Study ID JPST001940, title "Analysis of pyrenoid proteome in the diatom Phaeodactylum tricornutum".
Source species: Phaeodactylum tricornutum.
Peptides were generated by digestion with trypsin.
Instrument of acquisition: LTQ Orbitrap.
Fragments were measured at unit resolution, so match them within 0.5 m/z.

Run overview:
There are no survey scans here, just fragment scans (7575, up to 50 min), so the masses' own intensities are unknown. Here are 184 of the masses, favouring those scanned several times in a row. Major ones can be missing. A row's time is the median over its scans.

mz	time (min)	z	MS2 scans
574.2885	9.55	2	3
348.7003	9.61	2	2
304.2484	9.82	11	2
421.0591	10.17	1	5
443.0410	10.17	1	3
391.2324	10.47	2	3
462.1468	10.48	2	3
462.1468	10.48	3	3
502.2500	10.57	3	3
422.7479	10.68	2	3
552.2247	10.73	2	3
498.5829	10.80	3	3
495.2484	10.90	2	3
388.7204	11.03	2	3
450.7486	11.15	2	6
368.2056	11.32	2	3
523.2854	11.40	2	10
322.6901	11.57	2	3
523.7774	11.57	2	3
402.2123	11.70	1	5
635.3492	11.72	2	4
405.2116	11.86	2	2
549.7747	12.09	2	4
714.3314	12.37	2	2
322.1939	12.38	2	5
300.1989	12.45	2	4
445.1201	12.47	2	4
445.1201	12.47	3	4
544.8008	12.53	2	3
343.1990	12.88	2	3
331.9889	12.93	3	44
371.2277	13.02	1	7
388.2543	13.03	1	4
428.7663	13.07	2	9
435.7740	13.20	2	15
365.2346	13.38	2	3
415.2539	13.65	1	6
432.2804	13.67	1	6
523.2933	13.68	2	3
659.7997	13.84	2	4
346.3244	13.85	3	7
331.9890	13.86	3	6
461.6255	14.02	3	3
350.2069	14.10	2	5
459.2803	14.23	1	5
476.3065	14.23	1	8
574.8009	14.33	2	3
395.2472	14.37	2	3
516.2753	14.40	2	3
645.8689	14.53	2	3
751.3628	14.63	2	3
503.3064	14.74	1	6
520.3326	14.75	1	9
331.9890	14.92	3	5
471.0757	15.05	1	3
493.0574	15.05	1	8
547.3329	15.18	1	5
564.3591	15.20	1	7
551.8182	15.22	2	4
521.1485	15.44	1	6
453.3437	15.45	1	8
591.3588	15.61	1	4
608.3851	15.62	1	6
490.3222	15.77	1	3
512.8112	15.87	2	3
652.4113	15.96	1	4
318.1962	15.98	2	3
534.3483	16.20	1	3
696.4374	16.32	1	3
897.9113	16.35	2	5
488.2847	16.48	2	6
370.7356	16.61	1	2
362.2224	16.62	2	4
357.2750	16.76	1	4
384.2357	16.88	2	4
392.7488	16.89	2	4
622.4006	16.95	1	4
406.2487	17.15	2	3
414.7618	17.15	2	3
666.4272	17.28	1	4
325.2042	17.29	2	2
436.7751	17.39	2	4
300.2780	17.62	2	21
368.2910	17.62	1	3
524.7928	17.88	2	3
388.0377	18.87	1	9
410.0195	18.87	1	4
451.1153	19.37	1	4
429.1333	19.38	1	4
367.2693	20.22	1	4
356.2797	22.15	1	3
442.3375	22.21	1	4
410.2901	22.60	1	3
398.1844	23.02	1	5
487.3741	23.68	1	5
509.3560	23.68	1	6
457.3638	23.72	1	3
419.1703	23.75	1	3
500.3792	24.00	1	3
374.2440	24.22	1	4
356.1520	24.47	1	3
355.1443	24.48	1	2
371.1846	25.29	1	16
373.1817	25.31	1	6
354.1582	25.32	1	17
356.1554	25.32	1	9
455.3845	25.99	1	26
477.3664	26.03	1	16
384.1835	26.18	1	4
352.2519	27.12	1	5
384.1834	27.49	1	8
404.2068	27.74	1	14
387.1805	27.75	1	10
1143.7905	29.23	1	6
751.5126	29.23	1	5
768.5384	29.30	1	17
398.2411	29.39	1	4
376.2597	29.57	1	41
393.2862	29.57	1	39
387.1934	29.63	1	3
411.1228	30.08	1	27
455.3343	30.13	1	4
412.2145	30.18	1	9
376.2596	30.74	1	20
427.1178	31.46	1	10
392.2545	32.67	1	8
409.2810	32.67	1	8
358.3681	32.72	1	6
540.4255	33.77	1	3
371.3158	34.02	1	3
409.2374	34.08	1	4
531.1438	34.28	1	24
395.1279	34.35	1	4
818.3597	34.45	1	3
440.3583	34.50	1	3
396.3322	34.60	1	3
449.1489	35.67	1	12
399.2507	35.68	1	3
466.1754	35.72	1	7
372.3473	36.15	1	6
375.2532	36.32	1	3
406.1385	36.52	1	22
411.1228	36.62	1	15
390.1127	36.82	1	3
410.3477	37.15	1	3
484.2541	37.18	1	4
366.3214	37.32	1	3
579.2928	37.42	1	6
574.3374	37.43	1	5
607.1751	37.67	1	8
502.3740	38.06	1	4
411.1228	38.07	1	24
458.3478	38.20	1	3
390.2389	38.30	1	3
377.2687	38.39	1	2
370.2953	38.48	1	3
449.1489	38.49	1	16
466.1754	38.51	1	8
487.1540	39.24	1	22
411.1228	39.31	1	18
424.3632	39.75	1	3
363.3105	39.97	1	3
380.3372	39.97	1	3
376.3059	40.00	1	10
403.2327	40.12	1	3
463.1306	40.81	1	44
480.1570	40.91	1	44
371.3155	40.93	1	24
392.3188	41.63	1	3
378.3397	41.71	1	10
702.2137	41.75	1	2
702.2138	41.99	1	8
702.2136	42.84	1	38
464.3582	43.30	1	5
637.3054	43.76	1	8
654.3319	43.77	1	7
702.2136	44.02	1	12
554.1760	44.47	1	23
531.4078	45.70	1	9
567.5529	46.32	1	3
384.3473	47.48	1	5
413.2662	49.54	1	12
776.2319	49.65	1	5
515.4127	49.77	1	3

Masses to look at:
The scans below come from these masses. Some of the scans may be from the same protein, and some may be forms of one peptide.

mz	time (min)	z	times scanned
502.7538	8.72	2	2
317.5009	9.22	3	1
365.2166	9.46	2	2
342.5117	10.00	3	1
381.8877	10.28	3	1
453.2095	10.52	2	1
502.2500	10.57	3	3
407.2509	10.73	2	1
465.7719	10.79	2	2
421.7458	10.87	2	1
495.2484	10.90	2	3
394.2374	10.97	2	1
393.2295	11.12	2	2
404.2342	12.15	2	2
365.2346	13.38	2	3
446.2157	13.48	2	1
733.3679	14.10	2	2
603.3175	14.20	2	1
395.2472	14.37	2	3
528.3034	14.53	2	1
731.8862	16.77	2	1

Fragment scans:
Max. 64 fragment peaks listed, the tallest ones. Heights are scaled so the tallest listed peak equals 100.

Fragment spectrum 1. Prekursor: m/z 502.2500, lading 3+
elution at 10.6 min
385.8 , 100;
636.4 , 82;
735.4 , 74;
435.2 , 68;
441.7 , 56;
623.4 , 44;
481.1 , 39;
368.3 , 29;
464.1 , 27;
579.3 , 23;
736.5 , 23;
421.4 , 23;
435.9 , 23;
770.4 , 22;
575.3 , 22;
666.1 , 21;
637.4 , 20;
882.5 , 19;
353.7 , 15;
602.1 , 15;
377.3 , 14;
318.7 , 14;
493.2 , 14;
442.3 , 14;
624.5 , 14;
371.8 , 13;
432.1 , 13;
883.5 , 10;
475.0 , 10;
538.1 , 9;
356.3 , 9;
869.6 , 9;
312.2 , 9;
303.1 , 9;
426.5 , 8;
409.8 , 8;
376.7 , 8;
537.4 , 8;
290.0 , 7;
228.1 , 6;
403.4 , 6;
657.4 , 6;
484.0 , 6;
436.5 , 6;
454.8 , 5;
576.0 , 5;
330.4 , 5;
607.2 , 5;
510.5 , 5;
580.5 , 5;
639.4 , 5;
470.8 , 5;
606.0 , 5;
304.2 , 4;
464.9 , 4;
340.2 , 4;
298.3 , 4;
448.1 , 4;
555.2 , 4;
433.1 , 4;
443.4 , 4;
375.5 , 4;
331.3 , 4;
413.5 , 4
Best match: ARQPGIM[+15.9949]VGM[+15.9949]EQR, probability 99%
From: Actin (PTTT1_LOCUS22685, A0A8J9X3W5)
Peak identities: 312.2: b6^2+, 318.7: y5^2+, 356.3: b3, 368.3: y6^2+, 385.8: b7^2+, 426.5: b8-18^2+, 435.2: b8^2+, 441.7: y7^2+, 464.1: b9^2+, 510.5: b5, 537.4: b10^2+, 575.3: y10^2+, 579.3: y4, 580.5: y4 isotope, 602.1: b11^2+, 623.4: b6, 624.5: b6 isotope, 636.4: y5, 637.4: y5 isotope, 639.4: y11^2+, 666.1: b12^2+, 735.4: y6, 736.5: y6 isotope, 770.4: b7, 869.6: b8, 882.5: y7, 883.5: y7 isotope

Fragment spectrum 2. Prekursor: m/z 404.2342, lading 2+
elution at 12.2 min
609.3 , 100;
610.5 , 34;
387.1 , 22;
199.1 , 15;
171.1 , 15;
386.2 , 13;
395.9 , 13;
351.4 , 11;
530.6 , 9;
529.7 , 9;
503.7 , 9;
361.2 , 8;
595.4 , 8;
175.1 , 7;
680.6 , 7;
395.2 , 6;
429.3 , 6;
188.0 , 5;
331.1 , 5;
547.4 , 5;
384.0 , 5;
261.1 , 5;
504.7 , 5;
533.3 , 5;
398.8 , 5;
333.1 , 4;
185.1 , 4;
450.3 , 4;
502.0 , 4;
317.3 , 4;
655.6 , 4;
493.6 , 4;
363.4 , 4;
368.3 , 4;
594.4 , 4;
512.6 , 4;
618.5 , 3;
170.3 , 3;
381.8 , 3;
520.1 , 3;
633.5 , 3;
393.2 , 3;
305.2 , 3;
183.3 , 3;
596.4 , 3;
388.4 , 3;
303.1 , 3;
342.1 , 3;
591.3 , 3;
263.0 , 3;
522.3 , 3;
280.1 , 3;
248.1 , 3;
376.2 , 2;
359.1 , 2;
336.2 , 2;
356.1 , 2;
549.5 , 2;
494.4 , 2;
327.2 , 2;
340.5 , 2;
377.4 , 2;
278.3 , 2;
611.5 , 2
Best match: not identified

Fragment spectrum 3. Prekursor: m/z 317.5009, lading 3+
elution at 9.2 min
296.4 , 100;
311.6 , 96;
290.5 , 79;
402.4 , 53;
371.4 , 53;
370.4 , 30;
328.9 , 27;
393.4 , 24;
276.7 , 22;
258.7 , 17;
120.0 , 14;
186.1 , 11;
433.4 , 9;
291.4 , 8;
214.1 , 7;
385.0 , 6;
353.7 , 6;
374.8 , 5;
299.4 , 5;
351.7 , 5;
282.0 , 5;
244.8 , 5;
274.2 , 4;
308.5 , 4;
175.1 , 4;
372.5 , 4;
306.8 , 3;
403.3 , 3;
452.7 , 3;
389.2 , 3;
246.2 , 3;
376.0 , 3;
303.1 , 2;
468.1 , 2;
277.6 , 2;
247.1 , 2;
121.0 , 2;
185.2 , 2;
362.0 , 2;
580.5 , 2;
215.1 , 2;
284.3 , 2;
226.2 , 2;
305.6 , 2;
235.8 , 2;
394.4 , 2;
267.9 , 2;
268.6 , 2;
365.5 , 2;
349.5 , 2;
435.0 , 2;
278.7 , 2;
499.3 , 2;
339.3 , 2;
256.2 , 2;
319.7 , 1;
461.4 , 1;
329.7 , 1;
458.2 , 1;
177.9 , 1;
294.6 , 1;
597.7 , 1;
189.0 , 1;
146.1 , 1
Best match: FM[+15.9949]REPVR, probability 98%
From: RNA helicase (PTTT1_LOCUS44432, A0A8J9X627)
Peak identities: 120.0: F immonium, 175.1: y1, 186.1: y3^2+, 274.2: y2, 290.5: b4^2+, 311.6: precursor-18^3+, 328.9: y5^2+, 371.4: y3, 372.5: y3 isotope, 393.4: y6-18^2+, 402.4: y6^2+, 433.4: b3-18

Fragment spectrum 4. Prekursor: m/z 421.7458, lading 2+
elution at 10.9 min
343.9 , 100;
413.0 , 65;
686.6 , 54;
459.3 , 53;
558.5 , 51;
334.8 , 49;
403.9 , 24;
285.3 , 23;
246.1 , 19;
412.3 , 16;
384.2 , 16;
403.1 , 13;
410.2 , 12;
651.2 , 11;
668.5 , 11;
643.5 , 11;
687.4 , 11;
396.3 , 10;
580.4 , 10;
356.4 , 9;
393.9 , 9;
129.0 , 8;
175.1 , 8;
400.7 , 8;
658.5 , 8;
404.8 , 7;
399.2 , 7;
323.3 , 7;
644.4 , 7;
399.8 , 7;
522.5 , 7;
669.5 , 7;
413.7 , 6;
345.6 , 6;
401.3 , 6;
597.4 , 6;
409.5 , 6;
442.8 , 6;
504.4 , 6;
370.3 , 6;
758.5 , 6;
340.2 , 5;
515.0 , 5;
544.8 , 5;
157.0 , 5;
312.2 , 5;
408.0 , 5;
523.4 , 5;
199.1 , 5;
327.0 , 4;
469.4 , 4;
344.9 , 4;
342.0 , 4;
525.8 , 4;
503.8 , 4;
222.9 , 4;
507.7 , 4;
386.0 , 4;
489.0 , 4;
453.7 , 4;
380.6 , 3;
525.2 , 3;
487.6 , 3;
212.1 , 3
Best match: GVQVNVAR, probability 98%
From: Uncharacterized protein (PHATRDRAFT_49764, B7GBT9)
Peak identities: 175.1: y1, 246.1: y2, 285.3: b3, 343.9: y6^2+, 356.4: a4, 384.2: b4, 413.0: precursor-18^2+, 459.3: y4, 558.5: y5, 580.4: b6-17, 597.4: b6, 668.5: b7, 686.6: y6, 687.4: y6 isotope

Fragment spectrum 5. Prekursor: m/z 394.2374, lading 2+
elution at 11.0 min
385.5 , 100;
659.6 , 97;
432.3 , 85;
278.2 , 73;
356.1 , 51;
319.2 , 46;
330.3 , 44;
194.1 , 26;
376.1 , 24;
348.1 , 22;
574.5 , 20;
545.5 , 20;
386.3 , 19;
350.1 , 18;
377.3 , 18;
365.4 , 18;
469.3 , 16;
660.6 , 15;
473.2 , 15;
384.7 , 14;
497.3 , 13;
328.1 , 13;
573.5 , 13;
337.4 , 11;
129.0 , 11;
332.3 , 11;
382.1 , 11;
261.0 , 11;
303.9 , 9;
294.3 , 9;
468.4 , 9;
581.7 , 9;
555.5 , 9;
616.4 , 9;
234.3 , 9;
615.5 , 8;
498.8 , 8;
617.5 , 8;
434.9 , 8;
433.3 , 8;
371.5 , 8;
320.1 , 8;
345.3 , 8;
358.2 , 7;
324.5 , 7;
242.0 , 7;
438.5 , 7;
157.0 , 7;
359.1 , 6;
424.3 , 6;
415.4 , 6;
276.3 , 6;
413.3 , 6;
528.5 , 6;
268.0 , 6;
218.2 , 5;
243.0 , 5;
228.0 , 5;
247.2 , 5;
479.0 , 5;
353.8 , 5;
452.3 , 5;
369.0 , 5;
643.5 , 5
Best match: GANIITAK, probability 99%
From: CBS domain-containing protein (PHATRDRAFT_47178, B7G2R8)
Peak identities: 129.0: b2, 218.2: y2, 319.2: y3, 330.3: y6^2+, 356.1: b4, 385.5: precursor-18^2+, 432.3: y4, 433.3: y4 isotope, 452.3: b5-17, 469.3: b5, 545.5: y5, 659.6: y6, 660.6: y6 isotope

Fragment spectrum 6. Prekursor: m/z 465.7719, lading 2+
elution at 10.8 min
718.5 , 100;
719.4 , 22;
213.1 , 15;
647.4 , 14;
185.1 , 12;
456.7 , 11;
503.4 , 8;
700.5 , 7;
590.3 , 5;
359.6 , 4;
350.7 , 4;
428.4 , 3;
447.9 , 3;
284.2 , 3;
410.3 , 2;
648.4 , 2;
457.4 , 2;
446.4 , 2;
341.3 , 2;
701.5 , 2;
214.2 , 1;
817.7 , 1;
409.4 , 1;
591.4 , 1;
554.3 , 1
Best match: IVAGSGSALR, probability 99%
From: Clathrin heavy chain linker core motif domain-containing protein (PTTT1_LOCUS16091, A0A8J9S407)
Peak identities: 185.1: a2, 213.1: b2, 284.2: b3, 410.3: b5-18, 446.4: y4, 456.7: precursor-18^2+, 503.4: y5, 590.3: y6, 591.4: y6 isotope, 647.4: y7, 648.4: y7 isotope, 700.5: y8-18, 718.5: y8, 719.4: y8 isotope

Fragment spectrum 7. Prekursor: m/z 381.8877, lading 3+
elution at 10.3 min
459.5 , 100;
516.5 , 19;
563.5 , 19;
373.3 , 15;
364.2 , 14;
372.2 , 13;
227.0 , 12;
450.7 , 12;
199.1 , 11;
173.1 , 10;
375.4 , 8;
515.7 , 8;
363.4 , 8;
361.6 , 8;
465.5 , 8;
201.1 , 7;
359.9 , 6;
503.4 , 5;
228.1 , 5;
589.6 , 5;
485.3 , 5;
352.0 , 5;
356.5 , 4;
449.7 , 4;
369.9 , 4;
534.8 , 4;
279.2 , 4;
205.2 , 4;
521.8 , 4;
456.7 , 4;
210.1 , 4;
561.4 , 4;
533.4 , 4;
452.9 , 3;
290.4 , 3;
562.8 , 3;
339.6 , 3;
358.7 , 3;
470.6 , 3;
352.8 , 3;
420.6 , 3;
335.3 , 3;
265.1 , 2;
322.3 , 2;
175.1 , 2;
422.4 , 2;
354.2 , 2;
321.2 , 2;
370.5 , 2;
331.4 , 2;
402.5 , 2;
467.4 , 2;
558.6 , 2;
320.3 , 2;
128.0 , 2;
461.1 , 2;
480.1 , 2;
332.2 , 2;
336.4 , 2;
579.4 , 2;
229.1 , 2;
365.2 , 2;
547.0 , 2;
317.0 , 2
Best match: none found

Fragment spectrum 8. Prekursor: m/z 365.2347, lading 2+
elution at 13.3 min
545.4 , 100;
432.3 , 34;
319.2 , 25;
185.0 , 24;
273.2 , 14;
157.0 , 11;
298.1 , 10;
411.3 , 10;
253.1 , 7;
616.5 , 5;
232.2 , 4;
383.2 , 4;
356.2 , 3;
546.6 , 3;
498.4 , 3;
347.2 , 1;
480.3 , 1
Best match: LALISGR, probability 98%
From: Gfo/Idh/MocA-like oxidoreductase N-terminal domain-containing protein (PHATRDRAFT_49287, B7GA38)
Peak identities: 157.0: a2 or y1-18, 185.0: b2, 232.2: y2, 273.2: y5^2+, 298.1: b3, 319.2: y3, 356.2: precursor-18^2+, 411.3: b4, 432.3: y4, 480.3: b5-18, 498.4: b5, 545.4: y5, 546.6: y5 isotope, 616.5: y6

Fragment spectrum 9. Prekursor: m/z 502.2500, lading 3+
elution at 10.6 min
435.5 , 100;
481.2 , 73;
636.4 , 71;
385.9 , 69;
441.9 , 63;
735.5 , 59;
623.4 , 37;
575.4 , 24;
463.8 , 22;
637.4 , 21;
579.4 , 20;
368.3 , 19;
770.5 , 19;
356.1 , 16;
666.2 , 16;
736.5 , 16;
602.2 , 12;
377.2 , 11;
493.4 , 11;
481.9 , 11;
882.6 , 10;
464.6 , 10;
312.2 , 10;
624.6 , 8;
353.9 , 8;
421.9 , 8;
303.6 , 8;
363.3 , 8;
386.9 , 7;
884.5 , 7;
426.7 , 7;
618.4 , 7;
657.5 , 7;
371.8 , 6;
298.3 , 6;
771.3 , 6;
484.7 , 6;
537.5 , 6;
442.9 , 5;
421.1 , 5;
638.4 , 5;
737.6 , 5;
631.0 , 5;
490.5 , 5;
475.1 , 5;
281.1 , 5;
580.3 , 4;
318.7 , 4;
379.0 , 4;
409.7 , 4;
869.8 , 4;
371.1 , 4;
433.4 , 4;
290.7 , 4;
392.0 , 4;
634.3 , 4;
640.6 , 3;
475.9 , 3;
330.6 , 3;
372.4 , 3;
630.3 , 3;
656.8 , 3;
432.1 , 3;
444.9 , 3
Same precursor as scan 1 and at about the same time. Recurring here: scan 1's b12^2+, y4, y5, y6, y6^2+, y7, y7^2+ and y10^2+.
Best match: ARQPGIM[+15.9949]VGM[+15.9949]EQR, probability 99%
From: Actin (PTTT1_LOCUS22685, A0A8J9X3W5)
Peak identities: 312.2: b6^2+, 368.3: y6^2+, 385.9: b7^2+, 435.5: b8^2+, 441.9: y7^2+, 463.8: b9^2+, 493.4: b5-17, 537.5: b10^2+, 575.4: y10^2+, 579.4: y4, 580.3: y4 isotope, 602.2: b11^2+, 623.4: b6, 624.6: b6 isotope, 636.4: y5, 637.4: y5 isotope, 666.2: b12^2+, 735.5: y6, 736.5: y6 isotope, 770.5: b7, 771.3: b7 isotope, 882.6: y7

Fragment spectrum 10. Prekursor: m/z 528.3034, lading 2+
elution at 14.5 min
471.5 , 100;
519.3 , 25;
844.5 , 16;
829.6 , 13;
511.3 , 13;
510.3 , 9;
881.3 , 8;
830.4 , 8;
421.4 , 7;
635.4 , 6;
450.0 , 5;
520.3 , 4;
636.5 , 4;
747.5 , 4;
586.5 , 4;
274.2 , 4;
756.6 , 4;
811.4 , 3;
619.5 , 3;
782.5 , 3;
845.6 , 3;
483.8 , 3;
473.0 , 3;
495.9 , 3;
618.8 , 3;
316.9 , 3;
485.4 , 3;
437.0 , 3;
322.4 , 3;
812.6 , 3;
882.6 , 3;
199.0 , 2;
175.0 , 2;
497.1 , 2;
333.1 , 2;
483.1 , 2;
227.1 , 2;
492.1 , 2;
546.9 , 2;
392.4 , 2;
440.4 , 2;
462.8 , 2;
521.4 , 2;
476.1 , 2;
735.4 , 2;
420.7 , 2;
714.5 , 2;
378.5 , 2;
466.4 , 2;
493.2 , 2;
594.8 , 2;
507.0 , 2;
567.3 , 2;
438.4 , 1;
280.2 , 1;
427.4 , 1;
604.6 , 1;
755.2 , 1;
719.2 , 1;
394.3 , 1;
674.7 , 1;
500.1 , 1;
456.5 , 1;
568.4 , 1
Best match: GGPPQVVFVR, probability 99%
From: Acetyl-coa carboxylase (ACC1, B7G7S4)
Peak identities: 175.0: y1, 274.2: y2, 421.4: y3, 471.5: y8^2+, 619.5: y5, 635.4: b7, 747.5: y6, 782.5: b8, 844.5: y7, 845.6: y7 isotope, 881.3: b9

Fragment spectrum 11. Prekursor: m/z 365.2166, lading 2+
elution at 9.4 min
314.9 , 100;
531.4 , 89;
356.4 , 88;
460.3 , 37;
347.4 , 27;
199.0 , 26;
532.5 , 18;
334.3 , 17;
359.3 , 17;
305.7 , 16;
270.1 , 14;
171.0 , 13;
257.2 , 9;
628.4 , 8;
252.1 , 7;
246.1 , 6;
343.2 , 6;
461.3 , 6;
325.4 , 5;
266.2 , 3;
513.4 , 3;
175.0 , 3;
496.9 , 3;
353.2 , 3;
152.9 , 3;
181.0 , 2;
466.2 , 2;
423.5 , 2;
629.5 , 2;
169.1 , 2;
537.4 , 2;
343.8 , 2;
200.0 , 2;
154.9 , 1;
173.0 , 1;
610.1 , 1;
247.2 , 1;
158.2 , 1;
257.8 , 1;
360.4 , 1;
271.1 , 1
Best match: TPATIAR, probability 99%
From: Clathrin heavy chain linker core motif domain-containing protein (PTTT1_LOCUS16091, A0A8J9S407)
Peak identities: 171.0: a2, 175.0: y1, 181.0: b2-18, 199.0: b2, 246.1: y2, 252.1: b3-18, 257.2: y5-18^2+, 266.2: y5^2+, 270.1: b3, 305.7: y6-18^2+, 314.9: y6^2+, 343.2: a4, 353.2: b4-18, 356.4: precursor-18^2+, 359.3: y3, 360.4: y3 isotope, 460.3: y4, 461.3: y4 isotope, 466.2: b5-18, 513.4: y5-18, 531.4: y5, 532.5: y5 isotope, 628.4: y6, 629.5: y6 isotope

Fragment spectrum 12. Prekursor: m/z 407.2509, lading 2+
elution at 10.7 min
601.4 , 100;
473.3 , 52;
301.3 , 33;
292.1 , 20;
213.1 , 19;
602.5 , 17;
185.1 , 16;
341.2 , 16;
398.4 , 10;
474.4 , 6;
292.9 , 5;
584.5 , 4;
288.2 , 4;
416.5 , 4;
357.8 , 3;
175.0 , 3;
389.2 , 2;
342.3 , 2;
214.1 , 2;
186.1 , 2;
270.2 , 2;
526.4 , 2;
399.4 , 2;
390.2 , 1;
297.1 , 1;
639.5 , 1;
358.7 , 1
Best match: VIQGGALR, probability 99%
From: Uncharacterized protein (PHATRDRAFT_50214, B7GDC2)
Peak identities: 175.0: y1, 185.1: a2, 213.1: b2, 288.2: y2, 301.3: y6^2+, 341.2: b3, 357.8: y7^2+, 416.5: y4, 473.3: y5, 474.4: y5 isotope, 584.5: y6-17, 601.4: y6, 602.5: y6 isotope

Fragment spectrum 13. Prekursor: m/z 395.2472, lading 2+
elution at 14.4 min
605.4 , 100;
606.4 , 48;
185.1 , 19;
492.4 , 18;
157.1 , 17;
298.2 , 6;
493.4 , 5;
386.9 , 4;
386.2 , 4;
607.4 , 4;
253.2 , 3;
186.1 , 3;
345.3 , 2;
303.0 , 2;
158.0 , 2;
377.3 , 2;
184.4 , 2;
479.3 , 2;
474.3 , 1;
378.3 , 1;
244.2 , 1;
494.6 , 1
Best match: AILFTPK, probability 95%
From: Histidine kinase/HSP90-like ATPase domain-containing protein (PHATRDRAFT_55230, B7GES3)
Peak identities: 157.1: a2, 185.1: b2, 244.2: y2, 298.2: b3, 345.3: y3, 386.2: precursor-18^2+, 492.4: y4, 493.4: y4 isotope, 605.4: y5, 606.4: y5 isotope

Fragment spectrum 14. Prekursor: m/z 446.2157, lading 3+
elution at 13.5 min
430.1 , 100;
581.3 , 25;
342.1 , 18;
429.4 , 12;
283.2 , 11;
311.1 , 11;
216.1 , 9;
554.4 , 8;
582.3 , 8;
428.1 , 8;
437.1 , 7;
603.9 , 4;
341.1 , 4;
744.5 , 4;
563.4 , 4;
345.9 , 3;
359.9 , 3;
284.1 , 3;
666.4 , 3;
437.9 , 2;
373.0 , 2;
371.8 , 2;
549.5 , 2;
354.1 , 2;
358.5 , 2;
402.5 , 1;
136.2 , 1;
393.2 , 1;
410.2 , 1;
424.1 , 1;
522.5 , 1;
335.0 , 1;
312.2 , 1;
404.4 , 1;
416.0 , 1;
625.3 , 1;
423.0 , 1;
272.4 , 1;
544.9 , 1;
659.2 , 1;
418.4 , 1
Best match: unidentified

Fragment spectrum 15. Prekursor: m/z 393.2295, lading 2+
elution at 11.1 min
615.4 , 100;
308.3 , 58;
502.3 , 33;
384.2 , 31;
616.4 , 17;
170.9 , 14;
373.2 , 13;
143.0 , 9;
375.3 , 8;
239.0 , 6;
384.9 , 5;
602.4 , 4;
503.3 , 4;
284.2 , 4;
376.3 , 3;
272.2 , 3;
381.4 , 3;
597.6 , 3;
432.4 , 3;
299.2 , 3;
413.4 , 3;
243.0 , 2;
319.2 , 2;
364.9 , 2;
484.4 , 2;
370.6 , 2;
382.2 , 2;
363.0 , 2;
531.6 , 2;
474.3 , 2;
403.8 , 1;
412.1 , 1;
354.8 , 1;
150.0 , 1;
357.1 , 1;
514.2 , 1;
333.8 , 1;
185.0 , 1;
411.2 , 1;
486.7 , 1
Best match: AVIETPR, probability 90%
From: Uncharacterized protein (PHATRDRAFT_50214, B7GDC2)
Peak identities: 143.0: a2, 170.9: b2, 272.2: y2, 284.2: b3, 308.3: y5^2+, 373.2: y3, 384.2: precursor-18^2+, 502.3: y4, 503.3: y4 isotope, 615.4: y5, 616.4: y5 isotope

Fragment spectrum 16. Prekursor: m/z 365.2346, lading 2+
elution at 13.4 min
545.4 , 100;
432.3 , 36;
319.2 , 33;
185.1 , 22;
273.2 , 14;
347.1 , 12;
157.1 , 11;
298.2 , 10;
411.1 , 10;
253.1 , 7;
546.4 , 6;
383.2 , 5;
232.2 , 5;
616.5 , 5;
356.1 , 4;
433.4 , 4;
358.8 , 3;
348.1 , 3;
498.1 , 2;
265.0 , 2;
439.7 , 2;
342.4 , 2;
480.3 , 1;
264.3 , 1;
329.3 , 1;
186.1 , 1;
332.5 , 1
Same precursor as scan 8 and at about the same time. Shared peaks include that scan's b3, b4, y2, y3, y4, y5, y5^2+ and y6.
Best match: LALISGR, probability 98%
From: Gfo/Idh/MocA-like oxidoreductase N-terminal domain-containing protein (PHATRDRAFT_49287, B7GA38)
Peak identities: 157.1: y1-18 or a2, 185.1: b2, 232.2: y2, 273.2: y5^2+, 298.2: b3, 319.2: y3, 383.2: a4, 411.1: b4, 432.3: y4, 433.4: y4 isotope, 480.3: b5-18, 545.4: y5, 546.4: y5 isotope, 616.5: y6

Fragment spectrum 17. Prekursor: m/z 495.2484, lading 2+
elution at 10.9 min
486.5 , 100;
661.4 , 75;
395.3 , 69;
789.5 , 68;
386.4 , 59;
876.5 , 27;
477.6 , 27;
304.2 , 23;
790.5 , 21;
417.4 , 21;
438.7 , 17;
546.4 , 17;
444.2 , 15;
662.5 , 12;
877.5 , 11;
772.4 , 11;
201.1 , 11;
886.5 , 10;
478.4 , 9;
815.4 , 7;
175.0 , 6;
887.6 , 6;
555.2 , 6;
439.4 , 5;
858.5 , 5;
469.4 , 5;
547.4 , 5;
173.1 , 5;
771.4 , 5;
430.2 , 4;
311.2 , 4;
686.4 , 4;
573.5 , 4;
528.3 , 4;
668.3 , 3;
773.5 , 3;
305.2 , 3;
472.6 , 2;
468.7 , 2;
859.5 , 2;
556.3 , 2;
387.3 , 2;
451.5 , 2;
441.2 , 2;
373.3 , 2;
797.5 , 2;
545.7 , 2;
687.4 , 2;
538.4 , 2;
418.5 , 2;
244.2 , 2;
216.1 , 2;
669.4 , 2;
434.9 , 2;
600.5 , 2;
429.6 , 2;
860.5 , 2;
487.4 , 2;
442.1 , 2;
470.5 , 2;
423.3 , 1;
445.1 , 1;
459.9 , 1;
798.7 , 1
Best match: LSQDEIER, probability 99%
From: Protein heat shock protein Hsp70 (HSP70A, B7FQ84)
Peak identities: 173.1: a2, 175.0: y1, 201.1: b2, 304.2: y2, 311.2: b3-18, 386.4: y6-18^2+, 395.3: y6^2+, 417.4: y3, 418.5: y3 isotope, 438.7: y7^2+, 444.2: b4, 445.1: b4 isotope, 486.5: precursor-18^2+, 528.3: y4-18, 546.4: y4, 547.4: y4 isotope, 555.2: b5-18, 573.5: b5, 661.4: y5, 662.5: y5 isotope, 668.3: b6-18, 686.4: b6, 687.4: b6 isotope, 771.4: y6-18, 772.4: y6-17, 773.5: y6-17 isotope, 789.5: y6, 790.5: y6 isotope, 815.4: b7, 858.5: y7-18, 876.5: y7, 877.5: y7 isotope

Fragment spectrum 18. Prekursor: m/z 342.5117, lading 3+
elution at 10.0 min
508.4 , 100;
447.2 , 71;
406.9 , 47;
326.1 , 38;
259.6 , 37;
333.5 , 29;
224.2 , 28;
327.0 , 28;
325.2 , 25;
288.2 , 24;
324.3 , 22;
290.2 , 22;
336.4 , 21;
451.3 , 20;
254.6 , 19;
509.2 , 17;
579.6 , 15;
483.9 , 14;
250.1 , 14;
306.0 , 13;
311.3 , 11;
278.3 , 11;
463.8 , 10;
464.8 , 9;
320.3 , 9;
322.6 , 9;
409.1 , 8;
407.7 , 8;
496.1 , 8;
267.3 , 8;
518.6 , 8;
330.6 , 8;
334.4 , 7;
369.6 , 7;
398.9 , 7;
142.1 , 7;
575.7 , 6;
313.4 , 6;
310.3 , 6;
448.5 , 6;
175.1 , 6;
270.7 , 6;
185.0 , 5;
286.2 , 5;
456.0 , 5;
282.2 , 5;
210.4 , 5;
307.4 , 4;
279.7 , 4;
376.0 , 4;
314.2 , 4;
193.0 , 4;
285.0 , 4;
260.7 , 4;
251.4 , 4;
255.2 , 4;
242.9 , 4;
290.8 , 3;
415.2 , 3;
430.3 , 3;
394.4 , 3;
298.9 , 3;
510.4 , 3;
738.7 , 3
Best match: KSC[+57.0215]AAGYIR, probability 98%
From: Multifunctional fusion protein (rbcS, Q9TK51)
Peak identities: 175.1: y1, 224.2: b4^2+, 254.6: y4^2+, 259.6: b5^2+, 288.2: y2 or b6^2+, 290.2: y5^2+, 326.1: y6^2+, 447.2: b4, 451.3: y3, 508.4: y4, 509.2: y4 isotope

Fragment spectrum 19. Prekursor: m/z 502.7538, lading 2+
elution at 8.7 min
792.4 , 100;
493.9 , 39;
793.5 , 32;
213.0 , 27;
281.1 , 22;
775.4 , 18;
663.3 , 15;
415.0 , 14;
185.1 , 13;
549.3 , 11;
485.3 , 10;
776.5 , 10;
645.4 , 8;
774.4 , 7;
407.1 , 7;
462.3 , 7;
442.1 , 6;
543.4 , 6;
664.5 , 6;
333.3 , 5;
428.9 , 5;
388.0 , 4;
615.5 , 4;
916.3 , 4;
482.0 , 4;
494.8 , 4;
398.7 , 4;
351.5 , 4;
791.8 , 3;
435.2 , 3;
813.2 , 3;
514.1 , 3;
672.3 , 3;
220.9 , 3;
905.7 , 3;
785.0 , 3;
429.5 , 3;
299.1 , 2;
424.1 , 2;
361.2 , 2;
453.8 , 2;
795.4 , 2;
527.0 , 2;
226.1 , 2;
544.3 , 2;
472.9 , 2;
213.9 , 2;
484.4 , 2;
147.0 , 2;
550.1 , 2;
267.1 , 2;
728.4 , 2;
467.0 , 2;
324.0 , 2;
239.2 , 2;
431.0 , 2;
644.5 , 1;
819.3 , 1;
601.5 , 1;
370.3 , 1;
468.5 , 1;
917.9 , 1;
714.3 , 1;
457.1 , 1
Best match: VIENSEGTR, probability 95%
From: Heat shock protein 70 (PTTT1_LOCUS3339, A0A8J9X113)
Peak identities: 185.1: a2, 213.0: b2, 333.3: y3, 462.3: y4, 493.9: precursor-18^2+, 543.4: b5, 544.3: b5 isotope, 549.3: y5, 645.4: y6-18, 663.3: y6, 664.5: y6 isotope, 672.3: b6, 774.4: y7-18, 775.4: y7-17, 776.5: y7-17 isotope, 792.4: y7, 793.5: y7 isotope

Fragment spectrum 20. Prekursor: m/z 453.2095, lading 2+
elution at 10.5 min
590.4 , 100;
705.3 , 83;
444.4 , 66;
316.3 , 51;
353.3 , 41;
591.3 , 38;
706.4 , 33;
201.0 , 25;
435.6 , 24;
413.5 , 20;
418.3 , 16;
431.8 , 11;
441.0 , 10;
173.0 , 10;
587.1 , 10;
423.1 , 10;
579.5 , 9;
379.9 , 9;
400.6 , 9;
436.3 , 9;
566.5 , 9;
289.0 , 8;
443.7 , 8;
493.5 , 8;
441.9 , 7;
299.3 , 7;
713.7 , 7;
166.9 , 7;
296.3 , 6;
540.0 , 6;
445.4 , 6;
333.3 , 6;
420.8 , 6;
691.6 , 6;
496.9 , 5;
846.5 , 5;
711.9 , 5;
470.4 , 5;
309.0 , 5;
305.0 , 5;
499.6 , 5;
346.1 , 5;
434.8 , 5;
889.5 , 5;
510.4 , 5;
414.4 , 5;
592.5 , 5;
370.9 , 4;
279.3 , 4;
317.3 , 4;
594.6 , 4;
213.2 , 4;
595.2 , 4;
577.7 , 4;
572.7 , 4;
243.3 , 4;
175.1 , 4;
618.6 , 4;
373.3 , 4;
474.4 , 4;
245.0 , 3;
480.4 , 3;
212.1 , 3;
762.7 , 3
Best match: AEDPGFNR, probability 98%
From: Histidine kinase/HSP90-like ATPase domain-containing protein (PHATRDRAFT_55230, B7GES3)
Peak identities: 173.0: a2, 175.1: y1, 201.0: b2, 289.0: y2, 316.3: b3, 353.3: y6^2+, 436.3: y3, 444.4: precursor-18^2+, 470.4: b5, 590.4: y5, 591.3: y5 isotope, 705.3: y6, 706.4: y6 isotope

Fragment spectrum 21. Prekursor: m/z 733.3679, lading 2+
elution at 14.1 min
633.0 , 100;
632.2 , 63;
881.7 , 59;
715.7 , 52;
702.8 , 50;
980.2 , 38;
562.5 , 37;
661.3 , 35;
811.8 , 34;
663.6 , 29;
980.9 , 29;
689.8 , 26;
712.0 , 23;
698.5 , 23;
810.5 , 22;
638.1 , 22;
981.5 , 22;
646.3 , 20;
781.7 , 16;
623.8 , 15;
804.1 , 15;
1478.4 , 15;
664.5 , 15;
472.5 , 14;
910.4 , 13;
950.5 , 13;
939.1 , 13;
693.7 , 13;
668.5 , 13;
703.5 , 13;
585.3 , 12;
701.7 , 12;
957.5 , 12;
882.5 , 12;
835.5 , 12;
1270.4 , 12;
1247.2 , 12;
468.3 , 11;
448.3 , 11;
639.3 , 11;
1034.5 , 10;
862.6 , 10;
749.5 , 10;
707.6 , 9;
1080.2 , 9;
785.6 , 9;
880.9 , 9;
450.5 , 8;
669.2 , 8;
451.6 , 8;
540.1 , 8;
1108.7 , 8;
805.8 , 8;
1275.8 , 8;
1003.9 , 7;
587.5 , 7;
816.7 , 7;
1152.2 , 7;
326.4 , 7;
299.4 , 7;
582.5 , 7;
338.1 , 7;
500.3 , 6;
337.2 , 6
Best match: TTPSVVAFTNSGER, probability 99%
From: Heat shock protein 70 (PTTT1_LOCUS3339, A0A8J9X113)
Peak identities: 448.3: y4, 468.3: b5-18, 562.5: y5, 585.3: b6, 663.6: y6, 664.5: y6 isotope, 785.6: b8-18, 810.5: y7, 881.7: y8, 882.5: y8 isotope, 980.9: y9

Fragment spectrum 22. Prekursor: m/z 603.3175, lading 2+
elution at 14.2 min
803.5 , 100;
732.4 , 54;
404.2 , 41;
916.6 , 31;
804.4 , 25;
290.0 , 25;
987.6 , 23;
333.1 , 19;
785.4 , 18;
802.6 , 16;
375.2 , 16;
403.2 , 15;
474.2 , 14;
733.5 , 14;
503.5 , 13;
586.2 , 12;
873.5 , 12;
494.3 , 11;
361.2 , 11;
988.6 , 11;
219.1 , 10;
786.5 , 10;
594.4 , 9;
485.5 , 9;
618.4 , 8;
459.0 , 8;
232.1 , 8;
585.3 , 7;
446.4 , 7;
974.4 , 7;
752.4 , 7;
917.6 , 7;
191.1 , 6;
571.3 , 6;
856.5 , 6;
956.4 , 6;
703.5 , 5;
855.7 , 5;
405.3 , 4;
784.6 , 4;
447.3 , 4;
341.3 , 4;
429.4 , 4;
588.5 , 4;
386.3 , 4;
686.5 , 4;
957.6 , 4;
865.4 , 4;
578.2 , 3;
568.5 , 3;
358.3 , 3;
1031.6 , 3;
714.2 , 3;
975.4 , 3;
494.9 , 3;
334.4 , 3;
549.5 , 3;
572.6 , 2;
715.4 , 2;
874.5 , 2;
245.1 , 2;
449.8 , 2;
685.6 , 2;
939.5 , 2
Best match: AFAIANDVATGR, probability 99%
From: SHSP domain-containing protein (PHATRDRAFT_46448, B7G195)
Peak identities: 191.1: a2, 219.1: b2, 232.1: y2, 290.0: b3, 333.1: y3, 375.2: a4, 403.2: b4, 404.2: y4, 405.3: y4 isotope, 446.4: a5, 474.2: b5, 485.5: y10-18^2+ or y5-18, 494.3: y10^2+, 503.5: y5, 571.3: b6-17, 588.5: b6, 594.4: precursor-18^2+, 618.4: y6, 686.5: b7-17, 703.5: b7, 732.4: y7, 733.5: y7 isotope, 785.4: b8-17 or y8-18, 802.6: b8, 803.5: y8, 804.4: y8 isotope, 856.5: b9-17, 873.5: b9, 874.5: b9 isotope, 916.6: y9, 917.6: y9 isotope, 956.4: b10-18, 974.4: b10, 975.4: b10 isotope, 987.6: y10, 988.6: y10 isotope, 1031.6: b11

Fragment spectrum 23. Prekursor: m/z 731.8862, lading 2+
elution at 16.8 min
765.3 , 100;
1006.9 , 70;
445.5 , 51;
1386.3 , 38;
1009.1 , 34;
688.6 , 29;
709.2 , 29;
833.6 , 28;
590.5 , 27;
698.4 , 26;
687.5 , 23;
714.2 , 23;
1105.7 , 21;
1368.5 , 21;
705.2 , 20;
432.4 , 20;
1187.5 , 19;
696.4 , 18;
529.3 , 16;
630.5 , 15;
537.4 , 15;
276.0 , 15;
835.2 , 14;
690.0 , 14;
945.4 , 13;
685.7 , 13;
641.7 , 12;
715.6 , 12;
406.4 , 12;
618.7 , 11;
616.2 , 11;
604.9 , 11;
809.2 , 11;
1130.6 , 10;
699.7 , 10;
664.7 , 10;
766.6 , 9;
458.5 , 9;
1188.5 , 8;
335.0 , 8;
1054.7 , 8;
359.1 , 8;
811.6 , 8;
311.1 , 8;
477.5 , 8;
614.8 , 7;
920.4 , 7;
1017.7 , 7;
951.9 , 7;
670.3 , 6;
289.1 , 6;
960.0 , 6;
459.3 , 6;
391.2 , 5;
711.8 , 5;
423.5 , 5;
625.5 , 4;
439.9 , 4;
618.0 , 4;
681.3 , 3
Best match: SGVNVQIFNLDTR, probability 99%
From: Clathrin heavy chain linker core motif domain-containing protein (PTTT1_LOCUS16091, A0A8J9S407)
Peak identities: 276.0: y2, 391.2: y3, 439.9: y7^2+, 670.3: a7, 681.3: b7-17, 688.6: y12^2+, 698.4: b7, 765.3: y6, 1006.9: y8, 1105.7: y9, 1187.5: b11, 1188.5: b11 isotope

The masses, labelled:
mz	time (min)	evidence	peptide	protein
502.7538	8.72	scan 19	VIENSEGTR	Heat shock protein 70 (A0A8J9X113)
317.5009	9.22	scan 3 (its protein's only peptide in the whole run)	FM[+15.9949]REPVR	RNA helicase (A0A8J9X627) (rests on one peptide)
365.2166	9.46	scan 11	TPATIAR	Clathrin heavy chain linker core motif domain-containing protein (A0A8J9S407)
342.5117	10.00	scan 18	KSC[+57.0215]AAGYIR	rbcS
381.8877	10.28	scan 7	no label	-
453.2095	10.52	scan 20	AEDPGFNR	Histidine kinase/HSP90-like ATPase domain-containing protein (B7GES3)
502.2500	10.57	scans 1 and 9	ARQPGIM[+15.9949]VGM[+15.9949]EQR	Actin (A0A8J9X3W5)
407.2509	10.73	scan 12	VIQGGALR	Uncharacterized protein (B7GDC2)
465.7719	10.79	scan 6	IVAGSGSALR	Clathrin heavy chain linker core motif domain-containing protein (A0A8J9S407)
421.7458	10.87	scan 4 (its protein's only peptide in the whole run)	GVQVNVAR	Uncharacterized protein (B7GBT9) (rests on one peptide)
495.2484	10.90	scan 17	LSQDEIER	HSP70A
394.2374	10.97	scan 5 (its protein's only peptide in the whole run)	GANIITAK	CBS domain-containing protein (B7G2R8) (rests on one peptide)
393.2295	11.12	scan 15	AVIETPR	Uncharacterized protein (B7GDC2)
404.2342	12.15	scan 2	no label	-
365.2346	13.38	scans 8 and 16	LALISGR	Gfo/Idh/MocA-like oxidoreductase N-terminal domain-containing protein (B7GA38)
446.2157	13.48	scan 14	no label	-
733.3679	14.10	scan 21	TTPSVVAFTNSGER	Heat shock protein 70 (A0A8J9X113)
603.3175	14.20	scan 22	AFAIANDVATGR	SHSP domain-containing protein (B7G195)
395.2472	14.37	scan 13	AILFTPK	Histidine kinase/HSP90-like ATPase domain-containing protein (B7GES3)
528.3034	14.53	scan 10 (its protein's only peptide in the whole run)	GGPPQVVFVR	ACC1 (rests on one peptide)
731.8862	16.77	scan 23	SGVNVQIFNLDTR	Clathrin heavy chain linker core motif domain-containing protein (A0A8J9S407)

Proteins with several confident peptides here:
- Scans 6, 11 and 23: 3 peptides of Clathrin heavy chain linker core motif domain-containing protein (PTTT1_LOCUS16091, A0A8J9S407). These scans cover residues 67-79 and 369-385 of its 521 residues.
- Scans 12 and 15: 2 peptides of Uncharacterized protein (PHATRDRAFT_50214, B7GDC2). These scans cover residues 188-194 and 236-243 of its 383 residues.
- Scans 13 and 20: 2 peptides of Histidine kinase/HSP90-like ATPase domain-containing protein (PHATRDRAFT_55230, B7GES3). These scans cover residues 164-171 and 315-321 of its 709 residues.
- Scans 19 and 21: 2 peptides of Heat shock protein 70 (PTTT1_LOCUS3339, A0A8J9X113). These scans cover residues 7-29 of its 298 residues.